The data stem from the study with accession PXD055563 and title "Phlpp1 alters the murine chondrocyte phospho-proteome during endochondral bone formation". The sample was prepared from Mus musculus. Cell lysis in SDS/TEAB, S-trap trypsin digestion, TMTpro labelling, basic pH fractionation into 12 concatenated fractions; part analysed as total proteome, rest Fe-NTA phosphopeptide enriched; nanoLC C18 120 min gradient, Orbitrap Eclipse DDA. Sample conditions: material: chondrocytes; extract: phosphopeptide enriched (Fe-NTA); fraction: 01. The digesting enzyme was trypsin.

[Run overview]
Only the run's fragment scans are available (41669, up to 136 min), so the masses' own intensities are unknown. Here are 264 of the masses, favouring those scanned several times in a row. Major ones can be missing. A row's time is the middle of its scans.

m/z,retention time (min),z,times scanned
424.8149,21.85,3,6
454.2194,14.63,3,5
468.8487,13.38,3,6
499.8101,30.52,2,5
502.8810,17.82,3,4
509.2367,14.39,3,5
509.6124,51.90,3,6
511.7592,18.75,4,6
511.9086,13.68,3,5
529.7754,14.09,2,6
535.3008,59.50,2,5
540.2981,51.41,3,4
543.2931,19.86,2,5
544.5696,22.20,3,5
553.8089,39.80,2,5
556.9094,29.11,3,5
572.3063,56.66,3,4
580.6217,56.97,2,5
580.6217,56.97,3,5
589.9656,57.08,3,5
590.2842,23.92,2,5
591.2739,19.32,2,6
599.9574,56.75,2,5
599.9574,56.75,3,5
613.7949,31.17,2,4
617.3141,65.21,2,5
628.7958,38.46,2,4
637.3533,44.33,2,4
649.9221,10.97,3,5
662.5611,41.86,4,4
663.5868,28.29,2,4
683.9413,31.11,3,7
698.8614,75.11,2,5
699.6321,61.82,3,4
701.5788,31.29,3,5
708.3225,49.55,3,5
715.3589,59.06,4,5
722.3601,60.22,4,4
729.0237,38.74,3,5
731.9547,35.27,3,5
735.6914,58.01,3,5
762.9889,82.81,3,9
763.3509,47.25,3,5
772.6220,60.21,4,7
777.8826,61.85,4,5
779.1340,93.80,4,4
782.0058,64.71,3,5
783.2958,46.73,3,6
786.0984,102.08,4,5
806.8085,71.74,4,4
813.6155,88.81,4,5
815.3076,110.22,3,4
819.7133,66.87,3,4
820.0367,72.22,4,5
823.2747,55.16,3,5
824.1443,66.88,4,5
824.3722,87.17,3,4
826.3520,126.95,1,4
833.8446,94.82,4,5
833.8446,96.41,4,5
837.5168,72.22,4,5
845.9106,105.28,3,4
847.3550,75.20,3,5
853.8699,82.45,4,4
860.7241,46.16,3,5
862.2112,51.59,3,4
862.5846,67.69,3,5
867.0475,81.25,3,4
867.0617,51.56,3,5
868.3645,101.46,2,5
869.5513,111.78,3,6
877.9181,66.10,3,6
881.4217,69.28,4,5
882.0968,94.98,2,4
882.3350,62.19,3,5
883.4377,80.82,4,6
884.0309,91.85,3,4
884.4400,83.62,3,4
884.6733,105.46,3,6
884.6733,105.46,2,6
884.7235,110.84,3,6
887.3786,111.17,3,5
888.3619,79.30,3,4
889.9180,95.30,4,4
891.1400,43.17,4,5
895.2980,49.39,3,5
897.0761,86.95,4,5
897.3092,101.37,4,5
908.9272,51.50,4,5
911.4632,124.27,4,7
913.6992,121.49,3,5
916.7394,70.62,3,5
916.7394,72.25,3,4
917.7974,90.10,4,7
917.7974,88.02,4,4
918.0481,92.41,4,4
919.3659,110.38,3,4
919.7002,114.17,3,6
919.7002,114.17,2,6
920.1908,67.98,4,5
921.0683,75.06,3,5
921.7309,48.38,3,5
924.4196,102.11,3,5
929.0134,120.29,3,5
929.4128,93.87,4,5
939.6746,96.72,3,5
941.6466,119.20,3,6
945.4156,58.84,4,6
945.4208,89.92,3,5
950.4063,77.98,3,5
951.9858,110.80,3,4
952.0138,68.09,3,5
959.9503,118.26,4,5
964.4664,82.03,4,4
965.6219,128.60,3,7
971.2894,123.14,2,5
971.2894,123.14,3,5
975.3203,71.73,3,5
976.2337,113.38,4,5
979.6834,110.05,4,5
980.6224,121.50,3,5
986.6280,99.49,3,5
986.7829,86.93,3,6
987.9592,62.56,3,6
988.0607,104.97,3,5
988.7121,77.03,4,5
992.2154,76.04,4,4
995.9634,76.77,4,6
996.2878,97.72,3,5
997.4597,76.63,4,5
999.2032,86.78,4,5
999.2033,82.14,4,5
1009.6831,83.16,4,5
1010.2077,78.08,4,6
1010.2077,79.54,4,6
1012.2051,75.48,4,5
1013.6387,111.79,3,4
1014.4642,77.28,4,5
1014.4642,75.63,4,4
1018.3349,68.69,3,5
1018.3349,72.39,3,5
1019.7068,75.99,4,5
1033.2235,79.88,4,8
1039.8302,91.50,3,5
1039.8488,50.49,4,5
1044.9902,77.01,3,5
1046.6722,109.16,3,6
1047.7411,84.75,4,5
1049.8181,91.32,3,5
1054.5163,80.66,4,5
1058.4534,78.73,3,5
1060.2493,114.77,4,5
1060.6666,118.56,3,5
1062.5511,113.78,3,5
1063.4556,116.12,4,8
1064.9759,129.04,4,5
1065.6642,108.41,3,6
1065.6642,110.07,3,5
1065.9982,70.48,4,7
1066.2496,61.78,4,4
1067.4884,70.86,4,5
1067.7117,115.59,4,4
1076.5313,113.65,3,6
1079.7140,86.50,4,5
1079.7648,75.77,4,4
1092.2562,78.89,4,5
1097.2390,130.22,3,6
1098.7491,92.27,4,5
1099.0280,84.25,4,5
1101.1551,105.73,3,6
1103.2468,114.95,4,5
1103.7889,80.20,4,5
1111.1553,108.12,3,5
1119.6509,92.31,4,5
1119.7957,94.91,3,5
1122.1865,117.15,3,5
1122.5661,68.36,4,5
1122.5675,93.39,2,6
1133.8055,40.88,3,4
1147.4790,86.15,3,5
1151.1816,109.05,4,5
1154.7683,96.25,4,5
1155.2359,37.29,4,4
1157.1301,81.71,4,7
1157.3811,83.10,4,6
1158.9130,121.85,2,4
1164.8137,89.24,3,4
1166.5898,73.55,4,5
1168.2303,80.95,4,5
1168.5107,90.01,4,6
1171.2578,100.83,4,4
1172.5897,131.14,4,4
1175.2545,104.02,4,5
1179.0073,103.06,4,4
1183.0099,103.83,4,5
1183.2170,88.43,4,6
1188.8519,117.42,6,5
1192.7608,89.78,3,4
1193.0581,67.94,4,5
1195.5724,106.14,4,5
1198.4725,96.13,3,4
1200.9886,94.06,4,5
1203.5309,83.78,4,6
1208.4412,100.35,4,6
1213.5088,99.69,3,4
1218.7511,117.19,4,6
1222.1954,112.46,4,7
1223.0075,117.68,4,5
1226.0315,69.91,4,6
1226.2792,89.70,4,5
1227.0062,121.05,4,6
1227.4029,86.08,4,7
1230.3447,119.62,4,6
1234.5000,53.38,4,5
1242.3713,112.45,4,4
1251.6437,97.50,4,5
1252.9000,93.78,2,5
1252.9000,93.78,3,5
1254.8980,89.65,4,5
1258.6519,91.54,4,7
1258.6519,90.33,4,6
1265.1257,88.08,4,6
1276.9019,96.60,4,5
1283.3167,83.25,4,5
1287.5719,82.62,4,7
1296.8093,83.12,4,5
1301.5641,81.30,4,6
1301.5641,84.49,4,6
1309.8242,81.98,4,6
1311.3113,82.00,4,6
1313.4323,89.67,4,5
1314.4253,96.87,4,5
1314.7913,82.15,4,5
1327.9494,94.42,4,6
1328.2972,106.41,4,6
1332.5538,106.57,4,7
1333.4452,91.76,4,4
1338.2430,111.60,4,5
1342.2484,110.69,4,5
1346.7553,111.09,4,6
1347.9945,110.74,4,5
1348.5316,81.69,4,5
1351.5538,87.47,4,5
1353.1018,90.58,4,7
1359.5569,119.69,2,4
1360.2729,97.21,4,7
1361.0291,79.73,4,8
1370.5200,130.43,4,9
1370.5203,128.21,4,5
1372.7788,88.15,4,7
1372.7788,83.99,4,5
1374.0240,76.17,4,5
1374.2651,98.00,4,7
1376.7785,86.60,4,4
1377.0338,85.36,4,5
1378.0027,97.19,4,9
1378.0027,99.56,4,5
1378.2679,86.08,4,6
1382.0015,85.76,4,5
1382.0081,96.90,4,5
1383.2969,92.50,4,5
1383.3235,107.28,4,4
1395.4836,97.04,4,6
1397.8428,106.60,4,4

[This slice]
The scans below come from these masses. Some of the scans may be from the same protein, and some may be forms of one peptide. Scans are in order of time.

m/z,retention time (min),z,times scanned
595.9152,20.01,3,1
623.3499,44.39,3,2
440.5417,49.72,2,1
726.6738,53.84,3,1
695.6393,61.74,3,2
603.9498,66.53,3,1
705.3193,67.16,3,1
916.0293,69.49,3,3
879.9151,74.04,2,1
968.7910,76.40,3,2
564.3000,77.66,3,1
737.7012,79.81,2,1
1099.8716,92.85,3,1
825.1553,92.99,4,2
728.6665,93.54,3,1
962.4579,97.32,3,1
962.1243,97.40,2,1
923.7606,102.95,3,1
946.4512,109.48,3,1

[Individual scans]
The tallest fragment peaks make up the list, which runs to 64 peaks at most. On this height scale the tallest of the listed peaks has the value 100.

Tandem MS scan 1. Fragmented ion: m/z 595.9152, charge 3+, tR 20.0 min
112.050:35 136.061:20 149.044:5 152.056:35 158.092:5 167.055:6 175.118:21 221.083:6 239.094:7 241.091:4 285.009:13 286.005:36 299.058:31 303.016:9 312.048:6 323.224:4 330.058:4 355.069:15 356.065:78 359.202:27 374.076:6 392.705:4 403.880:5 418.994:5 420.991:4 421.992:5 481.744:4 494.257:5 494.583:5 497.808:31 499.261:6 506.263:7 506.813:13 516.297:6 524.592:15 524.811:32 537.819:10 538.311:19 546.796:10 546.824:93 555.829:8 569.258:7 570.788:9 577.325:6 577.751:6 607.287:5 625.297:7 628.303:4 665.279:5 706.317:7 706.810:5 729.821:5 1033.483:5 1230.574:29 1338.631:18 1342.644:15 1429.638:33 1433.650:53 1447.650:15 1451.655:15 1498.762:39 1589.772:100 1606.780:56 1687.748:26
Candidate peptides: {"(tmtpro)-SQGC(cam)S(ph)REAS(ph)PSR": "leaning", "(tmtpro)-S(ph)QGC(cam)SREAS(ph)PSR": "doubtful"}
The doubt is over which residue is modified.
Ions assigned, assuming the first:
158.092  y1-NH3
175.118  y1
359.202  y3
392.705  y7-H3PO4(2+)
481.744  b6-H3PO4(2+)
499.261  y5-H3PO4
577.325  b3
628.303  y6-H3PO4
665.279  b9-H3PO4(2+)

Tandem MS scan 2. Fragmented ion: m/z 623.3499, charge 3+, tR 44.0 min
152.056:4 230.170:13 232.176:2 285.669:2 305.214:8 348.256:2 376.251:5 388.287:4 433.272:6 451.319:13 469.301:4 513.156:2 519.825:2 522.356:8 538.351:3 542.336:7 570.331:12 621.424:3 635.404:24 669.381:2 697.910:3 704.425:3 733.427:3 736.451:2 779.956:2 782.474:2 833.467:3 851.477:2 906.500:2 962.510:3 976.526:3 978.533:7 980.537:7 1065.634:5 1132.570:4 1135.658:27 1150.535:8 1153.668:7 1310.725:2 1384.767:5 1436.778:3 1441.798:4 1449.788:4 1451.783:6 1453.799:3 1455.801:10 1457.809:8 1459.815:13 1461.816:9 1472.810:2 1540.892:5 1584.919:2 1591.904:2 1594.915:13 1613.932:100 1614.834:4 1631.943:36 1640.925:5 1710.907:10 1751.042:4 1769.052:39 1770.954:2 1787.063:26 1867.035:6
Candidate peptides: {"(tmtpro)-AK(tmtpro)EES(ph)PSK(tmtpro)": "confident"}
Ions assigned:
305.214  whole tag
348.256  a1
376.251  b1
451.319  y1
469.301  b3(2+)
538.351  y2
635.404  y3
697.910  y7-H3PO4(2+)
704.425  y4-H3PO4
833.467  y5-H3PO4
962.510  y6-H3PO4
1135.658  b5-H3PO4

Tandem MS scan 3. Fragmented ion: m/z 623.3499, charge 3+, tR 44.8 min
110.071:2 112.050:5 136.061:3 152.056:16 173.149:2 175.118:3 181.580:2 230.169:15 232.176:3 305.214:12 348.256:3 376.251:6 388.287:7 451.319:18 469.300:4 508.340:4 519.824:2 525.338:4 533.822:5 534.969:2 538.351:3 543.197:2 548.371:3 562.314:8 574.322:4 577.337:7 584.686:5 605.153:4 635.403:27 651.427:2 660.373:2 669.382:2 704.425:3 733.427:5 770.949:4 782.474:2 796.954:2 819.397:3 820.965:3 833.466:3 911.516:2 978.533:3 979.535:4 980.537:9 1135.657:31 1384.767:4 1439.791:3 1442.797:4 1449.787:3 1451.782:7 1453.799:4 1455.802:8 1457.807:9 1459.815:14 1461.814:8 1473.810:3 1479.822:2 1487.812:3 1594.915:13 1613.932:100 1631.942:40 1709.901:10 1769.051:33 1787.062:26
The same precursor as scan 2. Shared peaks include scan 2's b1, b3(2+), y1, y2 and y3.
Candidate peptides: {"(tmtpro)-AK(tmtpro)EES(ph)PSK(tmtpro)": "confident"}
Ions assigned:
305.214  whole tag
348.256  a1
376.251  b1
451.319  y1
469.300  b3(2+)
533.822  b4(2+)
538.351  y2
635.403  y3
660.373  b7-H3PO4(2+)
704.425  y4-H3PO4
833.466  y5-H3PO4
1135.657  b5-H3PO4

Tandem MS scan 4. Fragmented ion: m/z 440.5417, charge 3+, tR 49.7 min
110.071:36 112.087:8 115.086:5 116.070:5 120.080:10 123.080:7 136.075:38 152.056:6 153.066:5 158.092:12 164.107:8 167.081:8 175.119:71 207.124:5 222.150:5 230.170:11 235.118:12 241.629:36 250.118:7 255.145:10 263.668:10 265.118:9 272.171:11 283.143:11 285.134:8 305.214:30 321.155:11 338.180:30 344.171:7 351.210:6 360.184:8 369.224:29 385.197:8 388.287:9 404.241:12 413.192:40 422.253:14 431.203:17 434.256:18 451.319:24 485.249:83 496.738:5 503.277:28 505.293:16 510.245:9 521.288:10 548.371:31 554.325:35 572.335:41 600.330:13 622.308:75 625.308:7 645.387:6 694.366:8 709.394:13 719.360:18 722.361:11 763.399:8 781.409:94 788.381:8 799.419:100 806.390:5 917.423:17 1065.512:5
Candidate peptides: {"(tmtpro)-ES(ph)PHFYR": "confident"}
Ions assigned:
110.071  Imm-H
112.087  Imm-R-NH3
120.080  Imm-F
136.075  Imm-Y
158.092  y1-NH3
175.119  y1
305.214  whole tag
321.155  y2-NH3
338.180  y2
360.184  y5(2+)
434.256  b1
485.249  y3
503.277  b2-H3PO4
600.330  b3-H3PO4
622.308  y4
719.360  y5
788.381  y6-H3PO4

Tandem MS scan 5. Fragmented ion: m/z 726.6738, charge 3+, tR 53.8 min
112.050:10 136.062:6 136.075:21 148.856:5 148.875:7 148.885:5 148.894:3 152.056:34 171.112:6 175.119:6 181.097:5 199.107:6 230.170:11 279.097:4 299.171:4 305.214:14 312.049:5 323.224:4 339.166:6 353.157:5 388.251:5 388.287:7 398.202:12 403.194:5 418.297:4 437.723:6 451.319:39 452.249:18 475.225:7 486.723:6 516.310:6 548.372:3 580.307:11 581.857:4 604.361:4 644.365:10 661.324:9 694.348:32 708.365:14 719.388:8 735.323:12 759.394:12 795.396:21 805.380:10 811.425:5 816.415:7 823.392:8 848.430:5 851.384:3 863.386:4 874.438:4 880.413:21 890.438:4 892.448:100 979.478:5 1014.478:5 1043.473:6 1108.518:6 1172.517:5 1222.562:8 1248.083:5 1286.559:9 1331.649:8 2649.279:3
Candidate peptides: {"(tmtpro)-M(ox)QQN(deam)GYENPTY(ph)K(tmtpro)": "tentative"}
Ions assigned:
136.075  Imm-Y
171.112  internal-PT-CO
181.097  internal-PT-H2O
199.107  internal-PT
305.214  whole tag
339.166  y2-NH3(2+)
398.202  y3(2+)
437.723  y4-H2O(2+)
451.319  y1
452.249  b1
516.310  b2-CH4SO
580.307  b2
644.365  b3-CH4SO
694.348  y2
708.365  b3
759.394  b4-CH4SO
795.396  y3
805.380  b4-H2O
816.415  b5-CH4SO
823.392  b4
863.386  b5-NH3
874.438  y4-H2O
880.413  b5
892.448  y4
979.478  b6-CH4SO
1043.473  b6
1108.518  b7-CH4SO
1172.517  b7
1222.562  b8-CH4SO
1286.559  b8

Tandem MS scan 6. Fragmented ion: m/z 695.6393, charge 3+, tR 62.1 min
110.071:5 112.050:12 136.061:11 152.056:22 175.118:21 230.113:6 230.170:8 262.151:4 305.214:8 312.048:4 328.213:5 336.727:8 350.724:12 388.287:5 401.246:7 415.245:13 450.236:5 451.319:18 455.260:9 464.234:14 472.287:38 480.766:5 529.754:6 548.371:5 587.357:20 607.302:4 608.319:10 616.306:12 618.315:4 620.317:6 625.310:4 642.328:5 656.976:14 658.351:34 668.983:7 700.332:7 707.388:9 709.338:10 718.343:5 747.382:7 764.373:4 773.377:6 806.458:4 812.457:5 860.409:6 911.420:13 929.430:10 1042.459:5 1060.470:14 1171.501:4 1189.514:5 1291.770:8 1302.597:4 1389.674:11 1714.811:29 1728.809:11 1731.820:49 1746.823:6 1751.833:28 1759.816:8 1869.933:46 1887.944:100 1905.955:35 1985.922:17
Candidate peptides: {"(tmtpro)-RGS(ph)LEMS(ph)SDGEPLSR": "fairly confident", "(tmtpro)-RGS(ph)LEMSS(ph)DGEPLSR": "doubtful"}
The doubt is over which residue is modified.
Ions assigned, assuming the first:
175.118  y1
262.151  y2
305.214  whole tag
350.724  b4-H3PO4(2+)
415.245  b5-H3PO4(2+)
455.260  y4-NH3
464.234  b5(2+)
472.287  y4
480.766  b6-H3PO4(2+)
529.754  b6(2+)
587.357  b3-H3PO4
658.351  y6
773.377  y7
860.409  y8
929.430  y9-H3PO4
1060.470  y10-H3PO4
1189.514  y11-H3PO4
1302.597  y12-H3PO4

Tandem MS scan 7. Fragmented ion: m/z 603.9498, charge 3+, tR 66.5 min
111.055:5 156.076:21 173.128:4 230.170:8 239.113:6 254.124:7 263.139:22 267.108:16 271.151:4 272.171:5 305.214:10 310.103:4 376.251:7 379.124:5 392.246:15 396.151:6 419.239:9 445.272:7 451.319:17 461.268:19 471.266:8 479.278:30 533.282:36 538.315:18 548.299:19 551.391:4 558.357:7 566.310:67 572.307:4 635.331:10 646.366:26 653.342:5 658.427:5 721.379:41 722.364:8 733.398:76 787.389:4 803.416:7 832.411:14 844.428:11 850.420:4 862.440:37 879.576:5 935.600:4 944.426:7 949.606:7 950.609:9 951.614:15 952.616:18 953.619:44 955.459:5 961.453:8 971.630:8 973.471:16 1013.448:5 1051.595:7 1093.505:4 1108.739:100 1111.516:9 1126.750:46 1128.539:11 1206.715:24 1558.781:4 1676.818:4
Candidate peptides: {"(tmtpro)-SSSSS(ph)QESLNRPF": "fairly confident"}
Ions assigned:
263.139  y2
271.151  internal-NR
305.214  whole tag
392.246  b1
419.239  y3
461.268  b2-H2O
471.266  internal-SLNR
479.278  b2
533.282  y4
538.315  a3
548.299  b3-H2O
566.310  b3
635.331  b4-H2O
646.366  y5
653.342  b4
722.364  b5-H3PO4
733.398  y6
844.428  y7-H2O
850.420  b6-H3PO4
862.440  y7
973.471  y8-NH3

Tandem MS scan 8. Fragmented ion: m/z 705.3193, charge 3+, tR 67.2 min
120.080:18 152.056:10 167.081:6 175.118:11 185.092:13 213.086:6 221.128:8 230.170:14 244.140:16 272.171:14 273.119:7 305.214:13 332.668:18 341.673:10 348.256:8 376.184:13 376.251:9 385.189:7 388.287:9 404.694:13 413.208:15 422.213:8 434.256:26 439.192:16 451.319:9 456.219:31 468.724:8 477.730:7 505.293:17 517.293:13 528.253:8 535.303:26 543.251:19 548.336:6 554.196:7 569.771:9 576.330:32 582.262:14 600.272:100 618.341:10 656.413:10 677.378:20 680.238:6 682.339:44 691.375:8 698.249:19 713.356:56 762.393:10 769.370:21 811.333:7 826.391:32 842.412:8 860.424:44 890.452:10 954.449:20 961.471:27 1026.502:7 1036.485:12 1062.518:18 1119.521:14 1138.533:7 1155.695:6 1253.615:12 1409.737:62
Candidate peptides: {"(tmtpro)-ETM(ox)SGQTTFLGSPDS(ph)R": "confident"}
Ions assigned:
120.080  Imm-F
167.081  internal-SP-H2O
175.118  y1
185.092  internal-SP
213.086  internal-PD
244.140  y2-H3PO4
273.119  internal-SGQ
305.214  whole tag
434.256  b1
456.219  y4-H3PO4
517.293  b2-H2O
535.303  b2
543.251  y5-H3PO4
554.196  y4
600.272  y6-H3PO4
618.341  b3-CH4SO
680.238  y6-H2O
682.339  b3
698.249  y6
713.356  y7-H3PO4
762.393  b5-CH4SO
769.370  b4
811.333  y7
826.391  b5
860.424  y8-H3PO4
890.452  b6-CH4SO
954.449  b6
961.471  y9-H3PO4
1062.518  y10-H3PO4
1138.533  b8-H2O

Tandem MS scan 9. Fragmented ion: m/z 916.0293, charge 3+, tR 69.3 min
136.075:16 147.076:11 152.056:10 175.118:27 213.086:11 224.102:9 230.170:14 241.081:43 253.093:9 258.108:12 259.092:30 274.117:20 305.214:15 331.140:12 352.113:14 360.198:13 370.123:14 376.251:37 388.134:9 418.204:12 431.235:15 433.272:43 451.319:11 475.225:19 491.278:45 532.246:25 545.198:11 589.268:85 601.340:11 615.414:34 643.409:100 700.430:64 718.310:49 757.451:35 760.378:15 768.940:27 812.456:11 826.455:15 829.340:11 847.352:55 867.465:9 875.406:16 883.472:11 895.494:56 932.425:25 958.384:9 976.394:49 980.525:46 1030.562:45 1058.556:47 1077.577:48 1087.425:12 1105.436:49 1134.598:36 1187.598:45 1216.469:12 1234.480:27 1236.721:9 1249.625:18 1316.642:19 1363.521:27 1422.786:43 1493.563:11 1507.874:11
Candidate peptides: {"(tmtpro)-AGPLGGS(ph)S(ph)YEEEEEEEGGGGGER": "leaning", "(tmtpro)-AGPLGGS(ph)SY(ph)EEEEEEEGGGGGER": "doubtful", "(tmtpro)-AGPLGGSS(ph)Y(ph)EEEEEEEGGGGGER": "doubtful"}
The doubt is over which residue is modified.
Ions assigned, assuming the first:
136.075  Imm-Y
175.118  y1
241.081  internal-EE-H2O
259.092  internal-EE
305.214  whole tag
370.123  internal-EEE-H2O
376.251  b1
388.134  internal-EEE
418.204  y4
433.272  b2
475.225  y5
532.246  y6
589.268  y7
615.414  a4
643.409  b4
700.430  b5
718.310  y8
757.451  b6
829.340  y9-H2O
847.352  y9
958.384  y10-H2O
976.394  y10
1087.425  y11-H2O
1105.436  y11
1216.469  y12-H2O
1234.480  y12
1363.521  y13

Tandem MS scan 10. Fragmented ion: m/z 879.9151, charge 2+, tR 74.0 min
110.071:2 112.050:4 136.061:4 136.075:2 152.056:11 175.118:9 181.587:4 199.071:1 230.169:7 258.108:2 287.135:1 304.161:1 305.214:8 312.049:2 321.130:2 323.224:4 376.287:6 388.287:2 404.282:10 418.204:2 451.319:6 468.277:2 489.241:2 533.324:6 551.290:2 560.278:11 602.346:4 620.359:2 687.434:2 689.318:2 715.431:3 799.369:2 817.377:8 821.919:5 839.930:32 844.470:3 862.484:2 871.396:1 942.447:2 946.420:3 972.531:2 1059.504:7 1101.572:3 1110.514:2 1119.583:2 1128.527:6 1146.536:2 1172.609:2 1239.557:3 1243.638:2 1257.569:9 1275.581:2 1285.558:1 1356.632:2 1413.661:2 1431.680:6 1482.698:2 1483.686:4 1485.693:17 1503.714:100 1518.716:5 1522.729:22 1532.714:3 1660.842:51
Candidate peptides: {"(tmtpro)-VES(ph)LEQEAANER": "confident"}
Ions assigned:
175.118  y1
287.135  y2-NH3
304.161  y2
305.214  whole tag
376.287  a1
404.282  b1
418.204  y3
489.241  y4
533.324  b2
560.278  y5
602.346  b3-H3PO4
689.318  y6
715.431  b4-H3PO4
799.369  y7-H2O
817.377  y7
844.470  b5-H3PO4
871.396  precursor-NH3(2+)
942.447  b5
946.420  y8
972.531  b6-H3PO4
1059.504  y9
1101.572  b7-H3PO4
1128.527  y10-H3PO4
1172.609  b8-H3PO4
1243.638  b9-H3PO4
1257.569  y11-H3PO4

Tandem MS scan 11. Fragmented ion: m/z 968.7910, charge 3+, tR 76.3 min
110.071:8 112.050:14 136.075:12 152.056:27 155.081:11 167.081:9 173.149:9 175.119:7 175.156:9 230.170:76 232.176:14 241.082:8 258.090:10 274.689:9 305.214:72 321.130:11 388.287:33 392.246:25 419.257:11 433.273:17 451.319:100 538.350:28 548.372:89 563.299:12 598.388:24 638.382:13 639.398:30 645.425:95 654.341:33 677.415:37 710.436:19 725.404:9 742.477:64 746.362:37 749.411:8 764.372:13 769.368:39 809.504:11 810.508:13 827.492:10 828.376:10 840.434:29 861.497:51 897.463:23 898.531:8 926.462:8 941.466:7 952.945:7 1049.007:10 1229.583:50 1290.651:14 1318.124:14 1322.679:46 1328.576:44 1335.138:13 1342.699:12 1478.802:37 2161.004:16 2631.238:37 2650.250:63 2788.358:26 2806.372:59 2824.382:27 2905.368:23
Candidate peptides: {"(tmtpro)-SFDDEESVDGNRPSS(ph)AASAFK(tmtpro)": "tentative", "(tmtpro)-SFDDEESVDGNRPS(ph)SAASAFK(tmtpro)": "doubtful"}
The doubt is over which residue is modified.
Ions assigned, assuming the first:
305.214  whole tag
392.246  b1
451.319  y1
598.388  y2
654.341  b3
769.368  b4
827.492  y5
828.376  b12(2+)
898.531  y6
1328.576  b9
1478.802  y12-H3PO4

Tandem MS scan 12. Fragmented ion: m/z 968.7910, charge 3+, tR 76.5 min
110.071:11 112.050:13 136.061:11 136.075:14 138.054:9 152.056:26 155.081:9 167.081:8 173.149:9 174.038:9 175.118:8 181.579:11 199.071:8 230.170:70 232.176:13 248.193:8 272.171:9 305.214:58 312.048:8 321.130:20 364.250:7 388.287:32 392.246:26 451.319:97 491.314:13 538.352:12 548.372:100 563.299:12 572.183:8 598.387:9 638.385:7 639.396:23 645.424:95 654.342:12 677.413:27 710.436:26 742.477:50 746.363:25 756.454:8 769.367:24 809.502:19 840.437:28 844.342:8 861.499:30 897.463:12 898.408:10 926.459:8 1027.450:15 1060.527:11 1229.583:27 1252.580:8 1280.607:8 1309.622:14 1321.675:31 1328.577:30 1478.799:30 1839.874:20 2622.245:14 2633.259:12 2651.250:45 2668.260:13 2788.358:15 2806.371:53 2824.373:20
Candidate peptides: {"(tmtpro)-SFDDEESVDGNRPSS(ph)AASAFK(tmtpro)": "tentative", "(tmtpro)-SFDDEESVDGNRPS(ph)SAASAFK(tmtpro)": "doubtful"}
The doubt is over which residue is modified.
Ions assigned, assuming the first:
305.214  whole tag
364.250  a1
392.246  b1
451.319  y1
598.387  y2
654.342  b3
756.454  y4
769.367  b4
898.408  b5
1027.450  b6
1328.577  b9
1478.799  y12-H3PO4

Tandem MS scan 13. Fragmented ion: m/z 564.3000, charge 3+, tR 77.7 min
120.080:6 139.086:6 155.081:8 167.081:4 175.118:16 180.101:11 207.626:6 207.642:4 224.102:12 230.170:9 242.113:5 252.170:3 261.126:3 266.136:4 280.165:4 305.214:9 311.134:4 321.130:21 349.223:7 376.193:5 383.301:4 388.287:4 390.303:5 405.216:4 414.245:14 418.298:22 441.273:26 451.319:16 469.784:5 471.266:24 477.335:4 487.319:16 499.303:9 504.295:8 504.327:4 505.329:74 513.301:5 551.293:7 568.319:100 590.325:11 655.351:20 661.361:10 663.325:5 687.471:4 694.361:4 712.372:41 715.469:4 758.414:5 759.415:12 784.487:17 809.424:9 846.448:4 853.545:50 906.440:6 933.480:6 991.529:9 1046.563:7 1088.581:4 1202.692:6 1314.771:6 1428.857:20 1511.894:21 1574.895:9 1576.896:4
Candidate peptides: {"(tmtpro)-LSPLS(ph)PGSPGPAAR": "confident"}
Ions assigned:
155.081  internal-PG
175.118  y1
207.626  y4(2+)
224.102  internal-PGS-H2O
242.113  internal-PGS
305.214  whole tag
390.303  a1
405.216  y9(2+)
414.245  y4
418.298  b1
471.266  y5
477.335  a2
487.319  b2-H2O
505.329  b2
551.293  y6-NH3
568.319  y6
655.351  y7
687.471  a4
694.361  y8-H2O
712.372  y8
715.469  b4
784.487  b5-H3PO4
809.424  y9
991.529  y11-H3PO4
1088.581  y12-H3PO4

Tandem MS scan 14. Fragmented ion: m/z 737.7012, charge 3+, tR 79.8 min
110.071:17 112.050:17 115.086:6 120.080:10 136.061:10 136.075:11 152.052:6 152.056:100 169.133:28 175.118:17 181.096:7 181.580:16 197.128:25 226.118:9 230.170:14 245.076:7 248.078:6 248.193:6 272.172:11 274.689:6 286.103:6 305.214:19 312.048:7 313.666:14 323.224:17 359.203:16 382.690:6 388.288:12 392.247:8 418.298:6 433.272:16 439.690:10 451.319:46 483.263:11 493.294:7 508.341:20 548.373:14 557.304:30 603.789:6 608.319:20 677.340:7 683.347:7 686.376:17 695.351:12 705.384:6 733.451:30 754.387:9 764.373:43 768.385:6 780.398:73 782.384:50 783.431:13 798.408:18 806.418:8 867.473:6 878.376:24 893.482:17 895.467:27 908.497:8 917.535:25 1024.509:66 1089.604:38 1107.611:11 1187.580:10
Candidate peptides: {"(tmtpro)-STDSSLEPVLPGS(ph)PTPSR": "fairly confident"}
Ions assigned:
169.133  internal-PV-CO
175.118  y1
197.128  internal-PV
305.214  whole tag
313.666  y6-H3PO4(2+)
359.203  y3
392.247  b1
439.690  y8(2+)
493.294  b2
557.304  y5
608.319  b3
677.340  b4-H2O
683.347  y7-H3PO4
695.351  b4
754.387  a5
764.373  b5-H2O
780.398  y8-H3PO4
782.384  b5
867.473  a6
878.376  y8
893.482  y9-H3PO4
895.467  b6
1024.509  b7
1089.604  y11-H3PO4
1187.580  y11

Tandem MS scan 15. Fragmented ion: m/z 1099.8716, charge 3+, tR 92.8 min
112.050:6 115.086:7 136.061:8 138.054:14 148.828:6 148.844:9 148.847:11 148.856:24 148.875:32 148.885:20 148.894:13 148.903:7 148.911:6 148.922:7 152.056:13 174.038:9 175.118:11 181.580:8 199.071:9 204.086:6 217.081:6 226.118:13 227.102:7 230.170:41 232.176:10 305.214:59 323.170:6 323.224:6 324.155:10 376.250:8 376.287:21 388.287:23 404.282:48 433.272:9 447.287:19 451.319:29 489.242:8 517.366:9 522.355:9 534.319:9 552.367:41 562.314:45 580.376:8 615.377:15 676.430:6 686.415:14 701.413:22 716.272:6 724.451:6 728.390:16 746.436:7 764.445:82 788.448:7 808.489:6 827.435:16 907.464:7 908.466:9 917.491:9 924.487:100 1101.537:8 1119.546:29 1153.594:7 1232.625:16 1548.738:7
Candidate peptides: {"(tmtpro)-VIS(ph)DSESDIGGS(ph)DVEFK(tmtpro)PDTK(tmtpro)": "tentative", "(tmtpro)-VISDS(ph)ESDIGGS(ph)DVEFK(tmtpro)PDTK(tmtpro)": "doubtful", "(tmtpro)-VISDSES(ph)DIGGS(ph)DVEFK(tmtpro)PDTK(tmtpro)": "doubtful"}
The doubt is over which residue is modified.
Ions assigned, assuming the first:
305.214  whole tag
376.287  a1
404.282  b1
451.319  y1
517.366  b2
552.367  y2
701.413  b4-H3PO4
746.436  y4-H2O
764.445  y4
788.448  b5-H3PO4
808.489  internal-VEFK(tmtpro)
917.491  b6-H3PO4
1119.546  b8-H3PO4
1232.625  b9-H3PO4

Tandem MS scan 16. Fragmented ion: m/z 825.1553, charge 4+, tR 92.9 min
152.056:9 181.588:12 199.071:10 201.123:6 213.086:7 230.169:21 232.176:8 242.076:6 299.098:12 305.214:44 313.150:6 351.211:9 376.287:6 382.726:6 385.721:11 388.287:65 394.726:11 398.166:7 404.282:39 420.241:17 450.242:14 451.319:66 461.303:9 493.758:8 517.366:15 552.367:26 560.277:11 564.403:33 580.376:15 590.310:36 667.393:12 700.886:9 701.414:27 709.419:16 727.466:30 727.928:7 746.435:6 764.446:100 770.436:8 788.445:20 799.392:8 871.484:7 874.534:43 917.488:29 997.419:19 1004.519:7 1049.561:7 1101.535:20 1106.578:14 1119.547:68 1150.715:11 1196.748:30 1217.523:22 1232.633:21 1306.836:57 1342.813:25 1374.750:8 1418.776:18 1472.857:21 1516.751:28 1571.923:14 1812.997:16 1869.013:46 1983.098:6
Candidate peptides: {"(tmtpro)-VIS(ph)DSESDIGGS(ph)DVEFK(tmtpro)PDTK(tmtpro)": "confident"}
Ions assigned:
213.086  internal-PD
305.214  whole tag
376.287  a1
382.726  y4(2+)
404.282  b1
451.319  y1
517.366  b2
552.367  y2
580.376  internal-FK(tmtpro)
667.393  y3
701.414  b4-H3PO4
709.419  internal-EFK(tmtpro)
727.928  y7-H2O(2+)
746.435  y4-H2O
764.446  y4
788.445  b5-H3PO4
799.392  b4
917.488  b6-H3PO4
1004.519  b7-H3PO4
1049.561  y14-H3PO4(2+)
1119.547  b8-H3PO4
1196.748  y5
1217.523  b8
1232.633  b9-H3PO4
1472.857  y7
1571.923  y8
1812.997  y11-H3PO4
1983.098  y13-H3PO4

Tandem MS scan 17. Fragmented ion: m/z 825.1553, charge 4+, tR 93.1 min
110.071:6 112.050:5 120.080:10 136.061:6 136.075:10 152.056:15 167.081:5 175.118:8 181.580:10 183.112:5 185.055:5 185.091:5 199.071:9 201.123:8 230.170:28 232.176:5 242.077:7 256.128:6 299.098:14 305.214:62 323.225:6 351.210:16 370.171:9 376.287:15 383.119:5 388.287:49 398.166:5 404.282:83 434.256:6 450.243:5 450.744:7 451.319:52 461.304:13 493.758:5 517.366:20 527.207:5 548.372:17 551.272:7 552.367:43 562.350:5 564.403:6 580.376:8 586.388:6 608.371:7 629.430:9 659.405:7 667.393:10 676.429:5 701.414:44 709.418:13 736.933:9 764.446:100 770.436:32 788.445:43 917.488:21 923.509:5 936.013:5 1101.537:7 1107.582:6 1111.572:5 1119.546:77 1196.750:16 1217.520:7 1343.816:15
Same precursor as scan 16 and at about the same time. The peaks in common include scan 16's b1, b2, b8, y1, y2, y3, y4 and y5.
Candidate peptides: {"(tmtpro)-VIS(ph)DSESDIGGS(ph)DVEFK(tmtpro)PDTK(tmtpro)": "fairly confident"}
Ions assigned:
120.080  Imm-F
305.214  whole tag
376.287  a1
404.282  b1
451.319  y1
517.366  b2
552.367  y2
580.376  internal-FK(tmtpro)
586.388  b3-H3PO4
667.393  y3
701.414  b4-H3PO4
709.418  internal-EFK(tmtpro)
736.933  y7(2+)
764.446  y4
788.445  b5-H3PO4
917.488  b6-H3PO4
1119.546  b8-H3PO4
1196.750  y5
1217.520  b8
1343.816  y6

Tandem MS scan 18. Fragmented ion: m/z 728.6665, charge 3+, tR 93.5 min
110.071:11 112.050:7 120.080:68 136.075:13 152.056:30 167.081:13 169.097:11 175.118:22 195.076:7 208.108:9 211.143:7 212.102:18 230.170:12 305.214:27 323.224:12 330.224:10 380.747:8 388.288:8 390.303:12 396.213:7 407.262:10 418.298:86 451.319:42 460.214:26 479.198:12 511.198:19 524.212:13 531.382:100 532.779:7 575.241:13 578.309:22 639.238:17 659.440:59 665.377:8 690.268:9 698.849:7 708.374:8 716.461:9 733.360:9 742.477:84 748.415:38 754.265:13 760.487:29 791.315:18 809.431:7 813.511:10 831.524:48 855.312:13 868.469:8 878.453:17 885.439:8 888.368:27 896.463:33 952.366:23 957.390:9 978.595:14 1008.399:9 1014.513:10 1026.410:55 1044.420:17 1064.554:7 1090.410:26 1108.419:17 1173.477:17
Candidate peptides: no confident match

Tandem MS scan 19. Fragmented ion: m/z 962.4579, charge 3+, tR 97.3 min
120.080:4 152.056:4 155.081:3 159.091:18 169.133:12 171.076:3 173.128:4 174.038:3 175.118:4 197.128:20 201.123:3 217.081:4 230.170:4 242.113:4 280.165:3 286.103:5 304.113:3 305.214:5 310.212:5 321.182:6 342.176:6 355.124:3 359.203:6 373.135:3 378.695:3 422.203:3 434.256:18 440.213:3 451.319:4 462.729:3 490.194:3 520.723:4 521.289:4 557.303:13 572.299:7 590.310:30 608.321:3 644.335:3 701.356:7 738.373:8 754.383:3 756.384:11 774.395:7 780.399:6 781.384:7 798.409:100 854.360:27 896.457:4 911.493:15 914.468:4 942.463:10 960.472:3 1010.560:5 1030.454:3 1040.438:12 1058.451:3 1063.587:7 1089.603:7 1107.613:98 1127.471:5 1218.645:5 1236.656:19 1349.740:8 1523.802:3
Candidate peptides: {"(tmtpro)-ESS(ph)PSWSTDSSLEPVLPGSPTPSR at M+1": "fairly confident", "(tmtpro)-ESSPS(ph)WSTDSSLEPVLPGSPTPSR at M+1": "doubtful"}
The doubt is over which residue is modified.
Ions assigned, assuming the first:
155.081  internal-PG
159.091  Imm-W
169.133  internal-PV-CO
173.128  internal-SL-CO
175.118  y1
197.128  internal-PV
201.123  internal-SL
217.081  internal-TD
242.113  internal-PGS
286.103  internal-STD-H2O
304.113  internal-STD
305.214  whole tag
310.212  internal-PVL
342.176  y3-NH3
359.203  y3
434.256  b1
440.213  internal-PGSPT
490.194  internal-WSTD
521.289  b2
557.303  y5
590.310  b3-H3PO4
644.335  y6
701.356  y7
774.395  b5-H3PO4
780.399  y8-H2O
781.384  y8-NH3
798.409  y8
854.360  b5-H2O
911.493  y9
960.472  b6-H3PO4
1010.560  y10
1030.454  a6
1040.438  b6-H2O
1058.451  b6
1089.603  y11-H2O
1107.613  y11
1127.471  b7-H2O
1218.645  y12-H2O
1236.656  y12
1349.740  y13
1523.802  y15

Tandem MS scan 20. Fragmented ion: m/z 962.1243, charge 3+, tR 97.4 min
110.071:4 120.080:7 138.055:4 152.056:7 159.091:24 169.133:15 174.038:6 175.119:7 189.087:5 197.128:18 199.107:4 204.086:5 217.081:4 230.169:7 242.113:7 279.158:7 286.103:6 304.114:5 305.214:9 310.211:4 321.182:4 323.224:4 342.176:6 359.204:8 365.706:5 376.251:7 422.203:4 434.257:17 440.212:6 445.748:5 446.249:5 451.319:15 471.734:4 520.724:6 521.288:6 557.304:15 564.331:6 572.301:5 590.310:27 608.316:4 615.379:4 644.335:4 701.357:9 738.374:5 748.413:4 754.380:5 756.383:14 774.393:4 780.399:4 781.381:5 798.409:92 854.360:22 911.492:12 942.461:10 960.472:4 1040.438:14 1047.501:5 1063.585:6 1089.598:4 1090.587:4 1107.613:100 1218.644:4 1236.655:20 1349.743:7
Against scan 14, this peptide measures about 673.27 Da heavier. Recurring here: that scan's y1, y3 and y5.
Candidate peptides: {"(tmtpro)-ESS(ph)PSWSTDSSLEPVLPGSPTPSR": "fairly confident", "(tmtpro)-ESSPS(ph)WSTDSSLEPVLPGSPTPSR": "doubtful"}
The doubt is over which residue is modified.
Ions assigned, assuming the first:
159.091  Imm-W
169.133  internal-PV-CO
175.119  y1
189.087  internal-ST
197.128  internal-PV
199.107  internal-PT
217.081  internal-TD
242.113  internal-PGS
279.158  y5(2+)
286.103  internal-STD-H2O
304.114  internal-STD
305.214  whole tag
310.211  internal-PVL
342.176  y3-NH3
359.204  y3
434.257  b1
440.212  internal-PGSPT
521.288  b2
557.304  y5
590.310  b3-H3PO4
644.335  y6
701.357  y7
774.393  b5-H3PO4
780.399  y8-H2O
781.381  y8-NH3
798.409  y8
854.360  b5-H2O
911.492  y9
960.472  b6-H3PO4
1040.438  b6-H2O
1047.501  b7-H3PO4
1089.598  y11-H2O
1090.587  y11-NH3
1107.613  y11
1218.644  y12-H2O
1236.655  y12
1349.743  y13

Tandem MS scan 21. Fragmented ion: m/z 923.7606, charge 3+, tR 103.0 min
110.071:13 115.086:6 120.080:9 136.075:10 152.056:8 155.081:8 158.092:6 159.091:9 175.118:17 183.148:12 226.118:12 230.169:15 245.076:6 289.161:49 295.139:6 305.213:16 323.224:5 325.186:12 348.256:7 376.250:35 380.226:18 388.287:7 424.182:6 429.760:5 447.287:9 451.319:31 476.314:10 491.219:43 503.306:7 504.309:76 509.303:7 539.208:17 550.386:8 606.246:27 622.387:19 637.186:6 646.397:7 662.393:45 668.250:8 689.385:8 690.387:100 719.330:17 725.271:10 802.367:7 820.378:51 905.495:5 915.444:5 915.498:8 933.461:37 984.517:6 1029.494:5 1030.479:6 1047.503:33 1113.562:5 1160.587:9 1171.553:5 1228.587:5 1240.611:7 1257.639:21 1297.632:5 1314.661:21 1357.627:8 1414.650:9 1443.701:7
Candidate peptides: {"(tmtpro)-AQWPQS(ph)EDEGPLNLTLDSDGGR": "confident"}
Ions assigned:
155.081  internal-GP
158.092  y1-NH3
159.091  Imm-W
175.118  y1
226.118  internal-PQ
245.076  internal-ED
289.161  y3
305.213  whole tag
325.186  internal-PLN
348.256  a1
376.250  b1
476.314  a2
491.219  y5
504.309  b2
606.246  y6
637.186  internal-PQS(ph)ED
662.393  a3
690.387  b3
719.330  y7
802.367  y8-H2O
820.378  y8
915.444  y9-H2O
915.498  b5
933.461  y9
984.517  b6-H3PO4
1029.494  y10-H2O
1030.479  y10-NH3
1047.503  y10
1113.562  b7-H3PO4
1160.587  y11
1228.587  b8-H3PO4
1240.611  y12-NH3
1257.639  y12
1297.632  y13-NH3
1314.661  y13
1357.627  b9-H3PO4
1414.650  b10-H3PO4
1443.701  y14

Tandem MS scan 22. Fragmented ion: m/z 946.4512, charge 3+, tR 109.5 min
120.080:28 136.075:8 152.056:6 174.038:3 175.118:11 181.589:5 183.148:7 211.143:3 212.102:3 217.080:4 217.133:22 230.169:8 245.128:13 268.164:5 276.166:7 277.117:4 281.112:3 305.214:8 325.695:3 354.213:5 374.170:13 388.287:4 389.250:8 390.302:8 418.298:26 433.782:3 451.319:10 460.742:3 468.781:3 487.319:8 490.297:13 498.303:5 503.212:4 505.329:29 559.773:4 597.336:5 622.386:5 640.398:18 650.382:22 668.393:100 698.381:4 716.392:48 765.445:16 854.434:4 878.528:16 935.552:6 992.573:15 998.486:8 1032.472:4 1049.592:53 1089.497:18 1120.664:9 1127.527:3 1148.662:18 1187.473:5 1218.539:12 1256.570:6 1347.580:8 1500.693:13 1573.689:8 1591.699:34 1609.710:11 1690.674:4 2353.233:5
Candidate peptides: {"(tmtpro)-LSYPLGGGVPFEEGSC(cam)S(ph)PETLTR": "fairly confident", "(tmtpro)-LSYPLGGGVPFEEGS(ph)C(cam)SPETLTR": "doubtful"}
The doubt is over which residue is modified.
Ions assigned, assuming the first:
120.080  Imm-F
136.075  Imm-Y
175.118  y1
183.148  internal-PL-CO
211.143  internal-PL
217.133  internal-PF-CO
245.128  internal-PF
268.164  internal-PLG
276.166  y2
277.117  internal-FE
305.214  whole tag
374.170  internal-PFE
389.250  y3
390.302  a1
418.298  b1
487.319  b2-H2O
490.297  y4
503.212  internal-PFEE
505.329  b2
640.398  a3
650.382  b3-H2O
668.393  b3
698.381  y6-H2O
716.392  y6
765.445  b4
878.528  b5
935.552  b6
992.573  b7
1032.472  y9-H3PO4
1049.592  b8
1089.497  y10-H3PO4
1120.664  a9
1148.662  b9
1187.473  y10
1218.539  y11-H3PO4
1347.580  y12-H3PO4
1591.699  y14-H3PO4

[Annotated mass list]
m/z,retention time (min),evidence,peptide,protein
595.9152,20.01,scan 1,(tmtpro)-SQGC(cam)S(ph)REAS(ph)PSR (site uncertain),Clasp2
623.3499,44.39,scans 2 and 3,(tmtpro)-AK(tmtpro)EES(ph)PSK(tmtpro),Aebp2
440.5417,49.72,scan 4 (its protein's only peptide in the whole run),(tmtpro)-ES(ph)PHFYR,Jph1 (rests on one peptide)
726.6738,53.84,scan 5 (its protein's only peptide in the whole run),(tmtpro)-M(ox)QQN(deam)GYENPTY(ph)K(tmtpro) (uncertain),"App, if the peptide is right (rests on one peptide)"
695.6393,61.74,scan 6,(tmtpro)-RGS(ph)LEMS(ph)SDGEPLSR (site uncertain),Aebp2
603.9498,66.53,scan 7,(tmtpro)-SSSSS(ph)QESLNRPF,Clasp2
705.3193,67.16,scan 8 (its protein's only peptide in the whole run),(tmtpro)-ETM(ox)SGQTTFLGSPDS(ph)R,Osbpl5 (rests on one peptide)
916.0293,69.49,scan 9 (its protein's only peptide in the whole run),(tmtpro)-AGPLGGS(ph)S(ph)YEEEEEEEGGGGGER (site uncertain),Nectin1 (rests on one peptide)
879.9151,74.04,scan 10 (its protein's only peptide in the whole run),(tmtpro)-VES(ph)LEQEAANER,App (rests on one peptide)
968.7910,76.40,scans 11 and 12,(tmtpro)-SFDDEESVDGNRPSS(ph)AASAFK(tmtpro) (site uncertain),Clasp2
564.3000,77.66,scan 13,(tmtpro)-LSPLS(ph)PGSPGPAAR,Aebp2
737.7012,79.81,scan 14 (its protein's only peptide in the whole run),(tmtpro)-STDSSLEPVLPGS(ph)PTPSR,Limd1 (rests on one peptide)
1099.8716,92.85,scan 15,(tmtpro)-VIS(ph)DSESDIGGS(ph)DVEFK(tmtpro)PDTK(tmtpro) (site uncertain),Msh6
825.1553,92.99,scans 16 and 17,(tmtpro)-VIS(ph)DSESDIGGS(ph)DVEFK(tmtpro)PDTK(tmtpro),Msh6
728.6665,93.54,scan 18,unknown,-
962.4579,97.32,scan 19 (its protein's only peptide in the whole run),(tmtpro)-ESS(ph)PSWSTDSSLEPVLPGSPTPSR at M+1 (site uncertain),Limd1 (rests on one peptide)
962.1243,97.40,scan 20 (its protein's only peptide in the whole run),(tmtpro)-ESS(ph)PSWSTDSSLEPVLPGSPTPSR (site uncertain),Limd1 (rests on one peptide)
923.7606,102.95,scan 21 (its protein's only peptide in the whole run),(tmtpro)-AQWPQS(ph)EDEGPLNLTLDSDGGR,Wiz (rests on one peptide)
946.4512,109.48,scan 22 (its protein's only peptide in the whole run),(tmtpro)-LSYPLGGGVPFEEGSC(cam)S(ph)PETLTR (site uncertain),Wdr81 (rests on one peptide)

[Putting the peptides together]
- Scans 1, 7, 11 and 12: 3 peptides of CLIP-associating protein 2 (Clasp2, Q8BRT1). These scans cover residues 14-34, 329-341 and 505-516 of its 1286 residues.
- Scans 2, 3, 6 and 13: 3 peptides of Zinc finger protein AEBP2 (Aebp2, Q9Z248). These scans cover residues 17-30, 197-211 and 360-367 of its 504 residues.
- Scans 14, 19 and 20: 2 peptides of LIM domain-containing protein 1 (Limd1, Q9QXD8). These scans cover residues 395-418 of its 668 residues.